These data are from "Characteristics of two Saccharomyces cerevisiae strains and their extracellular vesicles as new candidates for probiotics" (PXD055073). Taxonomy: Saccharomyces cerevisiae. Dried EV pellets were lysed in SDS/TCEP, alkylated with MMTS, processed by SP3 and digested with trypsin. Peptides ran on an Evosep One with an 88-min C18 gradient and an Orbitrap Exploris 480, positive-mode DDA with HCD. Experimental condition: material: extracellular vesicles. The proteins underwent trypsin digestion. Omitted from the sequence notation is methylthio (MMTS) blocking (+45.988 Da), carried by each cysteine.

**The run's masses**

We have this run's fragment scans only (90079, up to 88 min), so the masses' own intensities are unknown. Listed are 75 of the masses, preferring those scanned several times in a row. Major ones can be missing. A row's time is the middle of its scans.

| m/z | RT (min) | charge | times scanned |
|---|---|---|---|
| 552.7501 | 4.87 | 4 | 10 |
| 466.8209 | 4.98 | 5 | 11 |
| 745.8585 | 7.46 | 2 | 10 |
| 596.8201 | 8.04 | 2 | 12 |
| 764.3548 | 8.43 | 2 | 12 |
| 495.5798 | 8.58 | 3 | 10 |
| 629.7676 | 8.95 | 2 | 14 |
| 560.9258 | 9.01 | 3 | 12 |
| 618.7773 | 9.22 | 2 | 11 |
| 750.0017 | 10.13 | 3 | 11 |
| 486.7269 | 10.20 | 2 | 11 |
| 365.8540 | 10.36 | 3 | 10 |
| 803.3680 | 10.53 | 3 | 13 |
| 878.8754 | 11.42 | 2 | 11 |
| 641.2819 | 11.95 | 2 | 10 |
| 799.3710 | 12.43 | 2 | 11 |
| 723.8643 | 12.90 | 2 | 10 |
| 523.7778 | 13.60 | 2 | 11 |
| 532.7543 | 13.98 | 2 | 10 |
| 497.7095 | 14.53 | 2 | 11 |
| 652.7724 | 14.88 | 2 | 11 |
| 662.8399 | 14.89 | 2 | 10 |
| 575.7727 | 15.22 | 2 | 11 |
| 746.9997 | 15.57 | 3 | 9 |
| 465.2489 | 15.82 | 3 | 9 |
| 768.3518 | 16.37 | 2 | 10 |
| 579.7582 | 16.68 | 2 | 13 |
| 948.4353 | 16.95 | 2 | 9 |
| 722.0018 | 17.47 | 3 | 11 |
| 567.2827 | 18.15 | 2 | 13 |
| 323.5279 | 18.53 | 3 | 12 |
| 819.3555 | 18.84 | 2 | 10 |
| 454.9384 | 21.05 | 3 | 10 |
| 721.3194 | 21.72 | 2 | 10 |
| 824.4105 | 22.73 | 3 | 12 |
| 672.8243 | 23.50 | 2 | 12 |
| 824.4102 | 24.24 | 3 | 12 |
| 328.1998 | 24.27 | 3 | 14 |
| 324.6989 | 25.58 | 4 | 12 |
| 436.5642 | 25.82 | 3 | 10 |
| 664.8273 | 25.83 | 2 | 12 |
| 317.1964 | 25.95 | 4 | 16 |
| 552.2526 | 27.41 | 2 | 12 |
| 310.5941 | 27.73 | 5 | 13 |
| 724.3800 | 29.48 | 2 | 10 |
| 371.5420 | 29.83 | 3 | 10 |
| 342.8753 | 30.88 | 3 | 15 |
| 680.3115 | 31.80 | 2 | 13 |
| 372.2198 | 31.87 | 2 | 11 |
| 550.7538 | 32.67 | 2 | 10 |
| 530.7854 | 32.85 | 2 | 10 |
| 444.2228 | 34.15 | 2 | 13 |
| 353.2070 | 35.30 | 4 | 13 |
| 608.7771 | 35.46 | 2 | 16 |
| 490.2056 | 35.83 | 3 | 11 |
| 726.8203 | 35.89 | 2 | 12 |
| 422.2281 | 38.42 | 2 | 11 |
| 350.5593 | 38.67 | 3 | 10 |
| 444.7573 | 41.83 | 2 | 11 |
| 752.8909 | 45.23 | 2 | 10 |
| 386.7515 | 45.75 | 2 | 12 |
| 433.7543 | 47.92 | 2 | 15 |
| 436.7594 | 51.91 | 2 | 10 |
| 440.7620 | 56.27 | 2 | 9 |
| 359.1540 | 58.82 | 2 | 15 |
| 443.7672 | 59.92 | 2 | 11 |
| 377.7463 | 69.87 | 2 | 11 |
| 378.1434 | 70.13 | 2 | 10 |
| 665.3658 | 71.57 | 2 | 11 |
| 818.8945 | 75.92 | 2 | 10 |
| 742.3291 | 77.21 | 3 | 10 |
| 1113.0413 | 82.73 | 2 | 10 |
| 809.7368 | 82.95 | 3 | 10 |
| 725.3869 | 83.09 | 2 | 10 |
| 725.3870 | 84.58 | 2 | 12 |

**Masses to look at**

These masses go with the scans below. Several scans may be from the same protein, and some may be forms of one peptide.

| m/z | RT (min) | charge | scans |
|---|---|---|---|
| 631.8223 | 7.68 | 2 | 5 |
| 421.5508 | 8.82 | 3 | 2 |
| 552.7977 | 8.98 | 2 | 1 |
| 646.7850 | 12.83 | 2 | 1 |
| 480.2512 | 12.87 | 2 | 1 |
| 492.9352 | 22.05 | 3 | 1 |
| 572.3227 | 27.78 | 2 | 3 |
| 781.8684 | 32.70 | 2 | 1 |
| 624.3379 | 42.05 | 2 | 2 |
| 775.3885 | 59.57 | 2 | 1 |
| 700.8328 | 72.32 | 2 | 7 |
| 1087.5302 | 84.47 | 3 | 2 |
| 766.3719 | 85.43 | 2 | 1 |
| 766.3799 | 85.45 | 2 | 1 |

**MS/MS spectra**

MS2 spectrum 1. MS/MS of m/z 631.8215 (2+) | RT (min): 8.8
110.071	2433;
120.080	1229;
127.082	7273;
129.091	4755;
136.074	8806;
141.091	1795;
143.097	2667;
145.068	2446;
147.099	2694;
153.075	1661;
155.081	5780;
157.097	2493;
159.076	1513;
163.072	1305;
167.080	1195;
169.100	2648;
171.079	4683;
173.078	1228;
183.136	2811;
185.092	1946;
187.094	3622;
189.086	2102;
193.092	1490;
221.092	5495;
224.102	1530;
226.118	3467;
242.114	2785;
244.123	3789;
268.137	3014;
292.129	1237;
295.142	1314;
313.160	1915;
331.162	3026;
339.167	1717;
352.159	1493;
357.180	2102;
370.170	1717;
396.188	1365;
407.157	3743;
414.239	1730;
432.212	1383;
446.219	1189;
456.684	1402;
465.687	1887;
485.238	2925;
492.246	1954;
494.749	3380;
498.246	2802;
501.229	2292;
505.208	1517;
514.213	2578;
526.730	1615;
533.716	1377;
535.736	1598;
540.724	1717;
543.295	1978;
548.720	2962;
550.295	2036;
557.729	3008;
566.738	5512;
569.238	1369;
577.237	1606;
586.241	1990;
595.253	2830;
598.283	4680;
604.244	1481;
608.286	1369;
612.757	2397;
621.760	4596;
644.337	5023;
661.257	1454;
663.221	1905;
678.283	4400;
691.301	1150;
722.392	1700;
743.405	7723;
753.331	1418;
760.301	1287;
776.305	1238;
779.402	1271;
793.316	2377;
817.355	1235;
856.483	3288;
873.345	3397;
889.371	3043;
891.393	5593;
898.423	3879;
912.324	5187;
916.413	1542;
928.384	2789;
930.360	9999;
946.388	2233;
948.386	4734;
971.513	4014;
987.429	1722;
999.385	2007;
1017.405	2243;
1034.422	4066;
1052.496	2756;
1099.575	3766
Assigned peaks:
543.295: y5
644.337: y6 +T
743.405: y7 +V
856.483: y8 +I
971.513: y9 +D
1099.575: y11 +GA
550.295: y11++
221.092: b2 +YG
292.129: b3 +A
407.157: b4 +D
110.071: immonium H
136.074: immonium Y
Candidate sequences: {"YGADIVTHSATK": "almost certain, 99%"}
Source protein: Homocysteine/cysteine synthase (MET17, P06106)

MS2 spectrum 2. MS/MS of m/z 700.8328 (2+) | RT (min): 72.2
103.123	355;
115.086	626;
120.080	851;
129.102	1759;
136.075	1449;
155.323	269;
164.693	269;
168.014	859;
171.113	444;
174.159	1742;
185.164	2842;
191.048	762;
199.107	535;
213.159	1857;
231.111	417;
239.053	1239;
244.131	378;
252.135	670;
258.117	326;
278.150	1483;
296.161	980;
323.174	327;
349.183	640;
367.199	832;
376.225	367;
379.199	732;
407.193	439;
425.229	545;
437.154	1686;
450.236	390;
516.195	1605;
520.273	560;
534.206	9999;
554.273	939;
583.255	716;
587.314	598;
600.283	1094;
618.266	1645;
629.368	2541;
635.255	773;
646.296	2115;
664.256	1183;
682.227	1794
Assigned peaks:
168.014: y1 +C
239.053: y2 +A
437.154: y4 +PT
534.206: y5 +P
635.255: y6 +T
213.159: b2 +LV
376.225: b3 +Y
520.273: b5 +SG
516.195: y5-H2O
185.164: a2
171.113: int. TP-CO
199.107: int. TP
244.131: int. SGV
278.150: int. TPP-H2O
296.161: int. TPP
367.199: int. PPTA
407.193: int. VYSG
120.080: immonium F
136.075: immonium Y
Candidate sequences: {"LVYSGVFTPPTAC": "almost certain, 99%"}
Source protein: Protein YGP1 (YGP1, P38616)

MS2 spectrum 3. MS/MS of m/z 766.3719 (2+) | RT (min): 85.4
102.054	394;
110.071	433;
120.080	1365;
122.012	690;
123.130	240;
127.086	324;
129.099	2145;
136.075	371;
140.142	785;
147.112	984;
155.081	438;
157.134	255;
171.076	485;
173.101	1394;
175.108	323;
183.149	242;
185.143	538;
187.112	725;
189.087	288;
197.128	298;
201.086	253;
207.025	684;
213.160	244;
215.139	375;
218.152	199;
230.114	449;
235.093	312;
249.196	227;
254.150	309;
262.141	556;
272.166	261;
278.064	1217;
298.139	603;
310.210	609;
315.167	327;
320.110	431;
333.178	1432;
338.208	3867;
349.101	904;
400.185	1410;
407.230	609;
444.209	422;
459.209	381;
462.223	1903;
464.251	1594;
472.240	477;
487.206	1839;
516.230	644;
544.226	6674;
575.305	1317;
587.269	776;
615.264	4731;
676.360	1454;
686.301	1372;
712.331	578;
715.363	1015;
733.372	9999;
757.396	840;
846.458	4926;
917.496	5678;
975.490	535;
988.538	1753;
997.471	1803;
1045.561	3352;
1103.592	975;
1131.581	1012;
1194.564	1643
Assigned peaks:
147.112: y1 +K
262.141: y2 +D
333.178: y3 +A
462.223: y4 +E
575.305: y5 +I
676.360: y6 +T
733.372: y7 +G
846.458: y8 +I
917.496: y9 +A
988.538: y10 +A
1045.561: y11 +G
1194.564: y12 +C
338.208: b3 +(-17.03)-QLL
487.206: b4 +C
544.226: b5 +G
615.264: b6 +A
686.301: b7 +A
315.167: y3-H2O
444.209: y4-H2O
715.363: y7-H2O
197.128: a2
310.210: a3
459.209: a4
516.230: a5
587.269: a6
201.086: int. EA
207.025: int. CG
215.139: int. TI
278.064: int. CGA
320.110: int. LCG
349.101: int. CGAA
102.054: immonium E
Candidate sequences: {"(-17.03)-QLLCGAAIGTIEADK": "highly likely, 90%"}
Source protein: Inosine-5'-monophosphate dehydrogenase 4 (IMD4, P50094)

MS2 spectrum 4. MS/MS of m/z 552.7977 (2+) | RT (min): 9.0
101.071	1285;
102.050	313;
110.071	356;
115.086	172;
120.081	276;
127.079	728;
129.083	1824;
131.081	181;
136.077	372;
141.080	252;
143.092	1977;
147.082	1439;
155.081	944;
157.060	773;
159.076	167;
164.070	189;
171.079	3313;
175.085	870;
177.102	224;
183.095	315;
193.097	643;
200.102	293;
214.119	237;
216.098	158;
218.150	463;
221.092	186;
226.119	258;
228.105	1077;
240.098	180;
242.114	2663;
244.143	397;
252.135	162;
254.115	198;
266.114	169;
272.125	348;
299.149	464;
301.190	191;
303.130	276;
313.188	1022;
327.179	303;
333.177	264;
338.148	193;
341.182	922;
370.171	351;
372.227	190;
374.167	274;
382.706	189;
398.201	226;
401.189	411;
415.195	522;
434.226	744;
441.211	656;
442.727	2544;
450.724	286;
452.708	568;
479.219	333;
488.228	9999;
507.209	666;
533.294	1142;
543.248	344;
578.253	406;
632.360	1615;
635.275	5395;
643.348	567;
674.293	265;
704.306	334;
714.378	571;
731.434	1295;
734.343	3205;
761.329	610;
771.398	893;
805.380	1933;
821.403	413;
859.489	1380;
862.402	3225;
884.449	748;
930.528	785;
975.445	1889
Assigned peaks:
218.150: y2 +AK
333.177: y3 +N(+0.98)
434.226: y4 +T
533.294: y5 +V
632.360: y6 +V
731.434: y7 +V
859.489: y9 +GA
930.528: y10 +A
303.130: b4
374.167: b5 +A
157.060: b2-H2O
Candidate sequences: {"SSAGAVVVTN(+0.98)AK": "highly likely, 90%"}
Source protein: a variant or close relative of Protein YGP1 (YGP1, P38616)

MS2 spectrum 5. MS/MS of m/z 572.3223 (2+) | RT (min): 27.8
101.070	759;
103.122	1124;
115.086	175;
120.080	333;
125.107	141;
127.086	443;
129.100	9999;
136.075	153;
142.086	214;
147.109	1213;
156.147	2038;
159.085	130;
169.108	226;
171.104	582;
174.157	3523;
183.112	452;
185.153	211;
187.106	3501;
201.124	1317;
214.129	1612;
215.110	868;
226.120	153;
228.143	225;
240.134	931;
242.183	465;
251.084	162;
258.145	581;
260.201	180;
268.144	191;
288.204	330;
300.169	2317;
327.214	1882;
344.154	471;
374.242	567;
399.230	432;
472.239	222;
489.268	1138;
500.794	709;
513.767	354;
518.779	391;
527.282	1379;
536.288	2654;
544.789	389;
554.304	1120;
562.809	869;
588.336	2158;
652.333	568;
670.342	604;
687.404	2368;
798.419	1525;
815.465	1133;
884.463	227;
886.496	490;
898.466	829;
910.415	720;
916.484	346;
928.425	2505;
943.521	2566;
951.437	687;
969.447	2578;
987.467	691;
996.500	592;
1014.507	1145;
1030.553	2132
Assigned peaks:
260.201: y2 +LK
374.242: y3 +N
489.268: y4 +D
588.336: y5 +V
687.404: y6 +V
815.465: y7 +Q
886.496: y8 +A
943.521: y9 +G
1030.553: y10 +S
201.124: b2 +LS
258.145: b3 +G
472.239: y4-NH3
399.230: y7-H2O++
183.112: b2-H2O
240.134: b3-H2O
101.070: immonium Q
Candidate sequences: {"LSGAQVVDNLK": "almost certain, 99%"}
Source protein: Homocysteine/cysteine synthase (MET17, P06106)

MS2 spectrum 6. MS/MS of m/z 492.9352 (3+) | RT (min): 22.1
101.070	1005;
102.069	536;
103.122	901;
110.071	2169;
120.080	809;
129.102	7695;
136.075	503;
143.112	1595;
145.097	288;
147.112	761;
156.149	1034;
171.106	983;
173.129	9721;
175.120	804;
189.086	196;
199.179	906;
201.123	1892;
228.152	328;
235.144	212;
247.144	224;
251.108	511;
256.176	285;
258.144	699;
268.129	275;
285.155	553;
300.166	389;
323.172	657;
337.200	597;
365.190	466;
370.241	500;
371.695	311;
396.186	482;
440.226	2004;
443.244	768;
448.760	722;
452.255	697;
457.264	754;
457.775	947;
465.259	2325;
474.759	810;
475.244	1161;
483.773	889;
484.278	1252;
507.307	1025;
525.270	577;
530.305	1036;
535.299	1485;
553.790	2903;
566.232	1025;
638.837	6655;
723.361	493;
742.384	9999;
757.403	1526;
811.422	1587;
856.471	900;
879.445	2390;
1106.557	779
Assigned peaks:
175.120: y1 +R
530.305: y4 +NIQ
323.172: y5++ +D
742.384: y6 +P
371.695: y6++
879.445: y7 +H
440.226: y7++
525.270: y9++ +GL
1106.557: y10 +G
553.790: y10++
638.837: y12++ +GI
201.123: b2 +TV
258.144: b3 +G
173.129: a2
285.155: int. GIGG
365.190: int. GGLH
101.070: immonium Q
110.071: immonium H
Candidate sequences: {"TVGIGGLHPDNIQR": "almost certain, 99%"}
Source protein: Thiamine biosynthetic bifunctional enzyme (THI6, P41835)

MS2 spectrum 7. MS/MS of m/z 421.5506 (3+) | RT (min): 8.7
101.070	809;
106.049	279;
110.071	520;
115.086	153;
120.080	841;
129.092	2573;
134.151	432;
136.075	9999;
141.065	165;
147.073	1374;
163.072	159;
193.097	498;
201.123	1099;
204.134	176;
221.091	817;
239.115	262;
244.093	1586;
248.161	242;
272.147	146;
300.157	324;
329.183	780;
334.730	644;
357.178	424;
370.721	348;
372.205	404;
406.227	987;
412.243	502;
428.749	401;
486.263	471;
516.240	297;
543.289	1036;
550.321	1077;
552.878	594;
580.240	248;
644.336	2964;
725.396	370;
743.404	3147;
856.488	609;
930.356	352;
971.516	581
The same neutral mass as scan 1, at another charge and at about the same time. Shared peaks include scan 1's b2, y5, y6, y7, y8 and y9.
Assigned peaks:
248.161: y2 +TK
406.227: y4 +SA
543.289: y5 +H
272.147: y5++
644.336: y6 +T
743.404: y7 +V
372.205: y7++
856.488: y8 +I
428.749: y8++
971.516: y9 +D
486.263: y9++
221.091: b2 +YG
725.396: y7-H2O
193.097: a2
201.123: int. VT
239.115: int. TH
244.093: int. GAD
300.157: int. ADI
357.178: int. GADI
110.071: immonium H
136.075: immonium Y
Candidate sequences: {"YGADIVTHSATK": "almost certain, 99%"}
Source protein: Homocysteine/cysteine synthase (MET17, P06106)

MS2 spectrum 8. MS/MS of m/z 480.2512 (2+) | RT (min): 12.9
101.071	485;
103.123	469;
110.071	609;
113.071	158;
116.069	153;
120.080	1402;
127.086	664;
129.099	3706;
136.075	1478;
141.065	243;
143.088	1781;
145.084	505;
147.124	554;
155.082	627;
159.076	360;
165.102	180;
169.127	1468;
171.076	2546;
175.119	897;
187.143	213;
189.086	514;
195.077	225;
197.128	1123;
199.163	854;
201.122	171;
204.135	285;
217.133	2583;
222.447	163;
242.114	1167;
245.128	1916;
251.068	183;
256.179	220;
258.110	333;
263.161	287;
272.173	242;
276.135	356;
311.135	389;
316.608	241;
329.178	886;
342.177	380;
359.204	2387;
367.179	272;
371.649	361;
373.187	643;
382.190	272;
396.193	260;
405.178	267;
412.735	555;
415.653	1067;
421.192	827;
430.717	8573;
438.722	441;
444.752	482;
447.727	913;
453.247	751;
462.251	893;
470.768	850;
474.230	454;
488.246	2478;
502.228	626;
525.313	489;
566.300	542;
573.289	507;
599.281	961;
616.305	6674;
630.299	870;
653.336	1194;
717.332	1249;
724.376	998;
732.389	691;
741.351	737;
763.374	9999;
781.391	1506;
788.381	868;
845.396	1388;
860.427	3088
Assigned peaks:
175.119: y1 +R
359.204: y3 +PS
488.246: y4 +E
616.305: y5 +Q
763.374: y6 +F
382.190: y6++
860.427: y7 +P
430.717: y7++
197.128: b2 +VP
342.177: y3-NH3
599.281: y5-NH3
373.187: y6-H2O++
217.133: int. PF-CO
245.128: int. PF
258.110: int. QE
276.135: int. FQ
405.178: int. FQE
502.228: int. PFQE
101.071: immonium Q
120.080: immonium F
Candidate sequences: {"VPFQEPSR": "almost certain, 99%"}
Source protein: Uncharacterized protein YGR130C (YGR130C, P53278)

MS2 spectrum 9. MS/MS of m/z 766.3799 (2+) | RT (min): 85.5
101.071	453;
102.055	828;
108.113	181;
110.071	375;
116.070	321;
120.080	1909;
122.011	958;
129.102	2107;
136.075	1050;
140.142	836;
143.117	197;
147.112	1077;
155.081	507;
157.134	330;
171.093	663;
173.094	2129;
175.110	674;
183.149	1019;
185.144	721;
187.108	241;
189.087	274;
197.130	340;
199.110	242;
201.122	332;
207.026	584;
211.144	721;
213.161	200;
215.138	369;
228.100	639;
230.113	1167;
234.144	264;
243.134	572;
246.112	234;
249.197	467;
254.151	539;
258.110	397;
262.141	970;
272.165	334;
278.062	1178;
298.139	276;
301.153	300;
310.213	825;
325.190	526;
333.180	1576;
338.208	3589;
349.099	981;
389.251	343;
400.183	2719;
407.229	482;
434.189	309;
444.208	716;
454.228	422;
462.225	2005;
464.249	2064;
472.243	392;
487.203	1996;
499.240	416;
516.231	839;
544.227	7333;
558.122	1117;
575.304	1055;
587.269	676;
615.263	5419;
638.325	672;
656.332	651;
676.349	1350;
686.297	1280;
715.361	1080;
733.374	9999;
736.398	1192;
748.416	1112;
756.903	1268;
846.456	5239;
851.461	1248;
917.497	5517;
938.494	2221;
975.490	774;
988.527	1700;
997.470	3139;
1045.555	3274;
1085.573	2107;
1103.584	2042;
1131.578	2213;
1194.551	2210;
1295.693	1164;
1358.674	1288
Same precursor as scan 3 and at about the same time. The peaks in common include scan 3's y5, y6, y7, y8, y9, y10, y11 and y12.
Assigned peaks:
147.112: y1 +K
262.141: y2 +D
333.180: y3 +A
462.225: y4 +E
575.304: y5 +I
676.349: y6 +T
733.374: y7 +G
846.456: y8 +I
917.497: y9 +A
988.527: y10 +A
1045.555: y11 +G
1194.551: y12 +C
338.208: b3 +(-17.03)-QLL
487.203: b4 +C
544.227: b5 +G
615.263: b6 +A
686.297: b7 +A
129.102: y1-H2O
444.208: y4-H2O
715.361: y7-H2O
197.130: a2
310.213: a3
516.231: a5
587.269: a6
207.026: int. CG
215.138: int. TI
243.134: int. IE
278.062: int. CGA
349.099: int. CGAA
101.071: immonium Q
102.055: immonium E
Candidate sequences: {"(-17.03)-QLLCGAAIGTIEADK": "almost certain, 99%"}
Source protein: Inosine-5'-monophosphate dehydrogenase 4 (IMD4, P50094)

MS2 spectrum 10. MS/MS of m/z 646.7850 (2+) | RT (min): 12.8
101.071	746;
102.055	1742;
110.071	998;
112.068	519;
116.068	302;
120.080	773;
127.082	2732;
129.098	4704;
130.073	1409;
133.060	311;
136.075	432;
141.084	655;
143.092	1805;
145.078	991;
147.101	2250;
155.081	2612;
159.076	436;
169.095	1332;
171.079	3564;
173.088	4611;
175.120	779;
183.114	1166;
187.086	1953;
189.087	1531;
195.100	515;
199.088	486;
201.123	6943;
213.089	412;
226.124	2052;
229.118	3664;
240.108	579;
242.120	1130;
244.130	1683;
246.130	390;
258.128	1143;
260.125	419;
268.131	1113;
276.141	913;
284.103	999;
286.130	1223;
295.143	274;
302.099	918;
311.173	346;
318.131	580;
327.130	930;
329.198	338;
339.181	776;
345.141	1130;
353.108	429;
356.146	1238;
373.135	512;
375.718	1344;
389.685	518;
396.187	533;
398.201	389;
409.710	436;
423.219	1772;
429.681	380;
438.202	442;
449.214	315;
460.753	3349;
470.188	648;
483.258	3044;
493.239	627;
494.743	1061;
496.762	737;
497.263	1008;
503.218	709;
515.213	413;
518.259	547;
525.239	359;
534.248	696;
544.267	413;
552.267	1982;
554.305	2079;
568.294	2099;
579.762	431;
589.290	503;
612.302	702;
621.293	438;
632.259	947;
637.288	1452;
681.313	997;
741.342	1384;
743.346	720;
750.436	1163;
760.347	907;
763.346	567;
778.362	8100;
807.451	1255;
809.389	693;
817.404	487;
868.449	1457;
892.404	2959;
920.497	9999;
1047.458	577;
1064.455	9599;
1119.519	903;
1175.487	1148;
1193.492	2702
Assigned peaks:
552.267: y4
681.313: y5 +E
778.362: y6 +P
389.685: y6++
892.404: y7 +N
1064.455: y9 +GD
1193.492: y10 +E
229.118: b2 +VE
515.213: b5 +GDN
760.347: y6-H2O
1175.487: y10-H2O
268.131: b3-H2O
201.123: a2
302.099: int. EGD
327.130: int. DNP
356.146: int. PEE
470.188: int. NPEE
632.259: int. PEEFE
102.055: immonium E
120.080: immonium F
Candidate sequences: {"VEGDNPEEFEK": "almost certain, 99%"}
Source protein: Homocysteine/cysteine synthase (MET17, P06106)

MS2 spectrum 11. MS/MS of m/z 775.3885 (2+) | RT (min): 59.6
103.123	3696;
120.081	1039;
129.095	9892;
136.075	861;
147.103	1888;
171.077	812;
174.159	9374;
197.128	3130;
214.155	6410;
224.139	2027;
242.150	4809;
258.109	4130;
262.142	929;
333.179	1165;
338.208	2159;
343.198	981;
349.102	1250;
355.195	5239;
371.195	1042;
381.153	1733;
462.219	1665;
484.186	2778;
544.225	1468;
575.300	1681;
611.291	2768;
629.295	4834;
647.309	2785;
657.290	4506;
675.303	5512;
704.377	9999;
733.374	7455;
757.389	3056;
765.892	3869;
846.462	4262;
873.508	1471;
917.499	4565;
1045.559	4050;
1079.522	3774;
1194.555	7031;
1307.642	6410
Assigned peaks:
262.142: y2 +DK
333.179: y3 +A
462.219: y4 +E
733.374: y7 +GTI
846.462: y8 +I
917.499: y9 +A
1045.559: y11 +GA
1194.555: y12 +C
1307.642: y13 +L
242.150: b2 +QL
224.139: b2-H2O
338.208: b3-NH3
544.225: b5-NH3
214.155: a2
765.892: precursor-H2O++
343.198: int. AIGT
349.102: int. CGAA
Candidate sequences: {"QLLCGAAIGTIEADK selected as M+1": "almost certain, 99%"}
Source protein: Inosine-5'-monophosphate dehydrogenase 4 (IMD4, P50094)

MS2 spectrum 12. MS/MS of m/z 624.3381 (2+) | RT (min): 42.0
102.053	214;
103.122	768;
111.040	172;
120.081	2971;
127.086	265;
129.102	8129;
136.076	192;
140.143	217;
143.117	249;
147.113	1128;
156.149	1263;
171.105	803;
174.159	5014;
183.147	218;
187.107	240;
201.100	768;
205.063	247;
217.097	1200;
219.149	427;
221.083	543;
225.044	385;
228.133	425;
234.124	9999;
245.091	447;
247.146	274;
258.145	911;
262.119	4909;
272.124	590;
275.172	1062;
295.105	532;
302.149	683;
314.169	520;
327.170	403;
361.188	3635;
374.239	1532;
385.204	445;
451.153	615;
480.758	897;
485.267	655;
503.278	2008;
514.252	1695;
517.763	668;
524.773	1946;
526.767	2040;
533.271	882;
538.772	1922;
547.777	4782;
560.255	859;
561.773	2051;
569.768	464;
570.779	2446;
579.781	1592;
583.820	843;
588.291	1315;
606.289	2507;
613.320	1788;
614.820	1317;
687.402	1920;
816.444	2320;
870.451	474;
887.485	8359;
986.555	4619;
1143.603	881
Assigned peaks:
147.113: y1 +K
275.172: y2 +Q
374.239: y3 +V
503.278: y4 +E
687.402: y6 +AL
816.444: y7 +E
887.485: y8 +A
986.555: y9 +V
262.119: b2 +NF
361.188: b3 +V
129.102: y1-H2O
258.145: y2-NH3
485.267: y4-H2O
870.451: y8-NH3
245.091: b2-NH3
234.124: a2
219.149: int. FV-CO
228.133: int. VQ
247.146: int. FV
272.124: int. AEA
314.169: int. EAL
120.081: immonium F
Candidate sequences: {"NFVAEALEVQK": "almost certain, 99%"}
Source protein: Thiamine biosynthetic bifunctional enzyme (THI6, P41835)

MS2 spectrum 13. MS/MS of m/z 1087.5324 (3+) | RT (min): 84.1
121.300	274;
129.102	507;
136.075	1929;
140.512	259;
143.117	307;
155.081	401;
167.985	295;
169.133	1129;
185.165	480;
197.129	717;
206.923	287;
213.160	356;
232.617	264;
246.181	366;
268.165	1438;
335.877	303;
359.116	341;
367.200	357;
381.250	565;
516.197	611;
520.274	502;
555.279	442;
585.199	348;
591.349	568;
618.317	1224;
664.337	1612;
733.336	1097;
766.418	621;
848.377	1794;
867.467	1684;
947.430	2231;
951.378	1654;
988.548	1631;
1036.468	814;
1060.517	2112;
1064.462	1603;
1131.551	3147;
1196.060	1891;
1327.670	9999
Assigned peaks:
246.181: y2 +VK
618.317: y5 +QDE
733.336: y6 +D
848.377: y7 +D
947.430: y8 +V
1060.517: y9 +I
1131.551: y10 +A
1327.670: y12 +PV
664.337: y12++
1196.060: y23++
213.160: b2 +LV
520.274: b5 +YSG
766.418: b7 +VF
867.467: b8 +T
129.102: y1-H2O
185.165: a2
169.133: int. PV-CO
197.129: int. PV
268.165: int. GLP
359.116: int. DDQ
367.200: int. PPTA
381.250: int. LPVA
516.197: int. PPTAC
136.075: immonium Y
Candidate sequences: {"LVYSGVFTPPTACSYGAGLPVAIVDDQDEVK selected as M+3": "highly likely, 90%"}
Source protein: Protein YGP1 (YGP1, P38616)

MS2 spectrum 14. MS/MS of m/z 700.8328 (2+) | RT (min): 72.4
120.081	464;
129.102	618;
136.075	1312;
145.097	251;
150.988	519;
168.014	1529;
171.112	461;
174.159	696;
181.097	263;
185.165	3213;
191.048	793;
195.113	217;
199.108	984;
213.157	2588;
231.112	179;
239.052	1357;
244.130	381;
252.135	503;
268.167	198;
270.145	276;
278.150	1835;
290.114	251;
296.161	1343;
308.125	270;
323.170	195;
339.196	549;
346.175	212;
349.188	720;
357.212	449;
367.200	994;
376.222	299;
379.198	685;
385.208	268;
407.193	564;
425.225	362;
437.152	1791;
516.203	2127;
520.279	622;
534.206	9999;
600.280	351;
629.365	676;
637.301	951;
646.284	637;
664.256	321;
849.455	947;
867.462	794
The same precursor as scan 2 and at about the same time. Shared peaks include scan 2's b2, b3, b5, y1, y2, y4 and y5.
Assigned peaks:
168.014: y1 +C
239.052: y2 +A
437.152: y4 +PT
534.206: y5 +P
213.157: b2 +LV
376.222: b3 +Y
520.279: b5 +SG
867.462: b8 +VFT
516.203: y5-H2O
849.455: b8-H2O
185.165: a2
171.112: int. TP-CO
181.097: int. TP-H2O
195.113: int. PP
199.108: int. TP
244.130: int. SGV
252.135: int. PTA-H2O
270.145: int. PTA
278.150: int. TPP-H2O
290.114: int. YSG-H2O
296.161: int. TPP
308.125: int. YSG
346.175: int. FTP
367.200: int. PPTA
407.193: int. VYSG
120.081: immonium F
136.075: immonium Y
Candidate sequences: {"LVYSGVFTPPTAC": "almost certain, 99%"}
Source protein: Protein YGP1 (YGP1, P38616)

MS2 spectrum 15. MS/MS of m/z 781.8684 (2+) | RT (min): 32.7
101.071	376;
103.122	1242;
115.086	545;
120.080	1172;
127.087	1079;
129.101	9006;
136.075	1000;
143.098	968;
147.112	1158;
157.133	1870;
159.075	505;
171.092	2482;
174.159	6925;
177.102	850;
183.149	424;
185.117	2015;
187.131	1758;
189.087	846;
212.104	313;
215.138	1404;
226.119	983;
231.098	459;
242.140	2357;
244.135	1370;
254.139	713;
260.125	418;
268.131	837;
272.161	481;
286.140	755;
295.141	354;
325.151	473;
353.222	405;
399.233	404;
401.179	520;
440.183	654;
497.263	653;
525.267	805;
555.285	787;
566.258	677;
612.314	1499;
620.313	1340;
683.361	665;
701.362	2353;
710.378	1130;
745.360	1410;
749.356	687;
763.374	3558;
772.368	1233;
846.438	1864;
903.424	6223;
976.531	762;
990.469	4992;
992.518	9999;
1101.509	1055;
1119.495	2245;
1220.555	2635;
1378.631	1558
Assigned peaks:
147.112: y1 +K
620.313: y4 +YFY
749.356: y5 +E
903.424: y7 +PG
990.469: y8 +S
1119.495: y9 +E
1220.555: y10 +T
1378.631: y12 +GT
1101.509: y9-H2O
555.285: b6-H2O
157.133: a2
260.125: int. GTT
440.183: int. EYF
120.080: immonium F
136.075: immonium Y
Candidate sequences: {"LAGTTESPGEYFYK": "almost certain, 99%"}
Source protein: Inosine-5'-monophosphate dehydrogenase 4 (IMD4, P50094)

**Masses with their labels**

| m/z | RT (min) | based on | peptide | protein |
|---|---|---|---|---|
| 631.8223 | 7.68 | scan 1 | YGADIVTHSATK | MET17 |
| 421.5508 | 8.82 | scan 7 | YGADIVTHSATK | MET17 |
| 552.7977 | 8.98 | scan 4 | SSAGAVVVTN(+0.98)AK | a variant or close relative of YGP1 |
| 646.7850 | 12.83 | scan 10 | VEGDNPEEFEK | MET17 |
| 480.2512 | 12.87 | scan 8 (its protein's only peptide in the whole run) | VPFQEPSR | YGR130C (rests on one peptide) |
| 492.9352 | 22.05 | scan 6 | TVGIGGLHPDNIQR | THI6 |
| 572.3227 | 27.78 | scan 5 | LSGAQVVDNLK | MET17 |
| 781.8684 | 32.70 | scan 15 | LAGTTESPGEYFYK | IMD4 |
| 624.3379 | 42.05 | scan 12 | NFVAEALEVQK | THI6 |
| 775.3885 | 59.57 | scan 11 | QLLCGAAIGTIEADK selected as M+1 | IMD4 |
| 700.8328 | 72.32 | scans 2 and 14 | LVYSGVFTPPTAC | YGP1 |
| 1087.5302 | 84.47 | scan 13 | LVYSGVFTPPTACSYGAGLPVAIVDDQDEVK selected as M+3 | YGP1 |
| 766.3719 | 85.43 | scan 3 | (-17.03)-QLLCGAAIGTIEADK | IMD4 |
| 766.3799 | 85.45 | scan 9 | (-17.03)-QLLCGAAIGTIEADK | IMD4 |

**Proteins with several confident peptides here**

- Scans 1, 5, 7 and 10: 3 peptides of Homocysteine/cysteine synthase (MET17, P06106). These scans cover residues 132-142, 198-209 and 364-374 of its 444 residues.
- Scans 2, 4, 13 and 14: 3 peptides of Protein YGP1 (YGP1, P38616) or of its close relatives.
- Scans 3, 9, 11 and 15: 2 peptides of Inosine-5'-monophosphate dehydrogenase 4 (IMD4, P50094). These scans cover residues 248-262 and 395-408 of its 524 residues.
- Scans 6 and 12: 2 peptides of Thiamine biosynthetic bifunctional enzyme (THI6, P41835). These scans cover residues 53-63 and 176-189 of its 540 residues.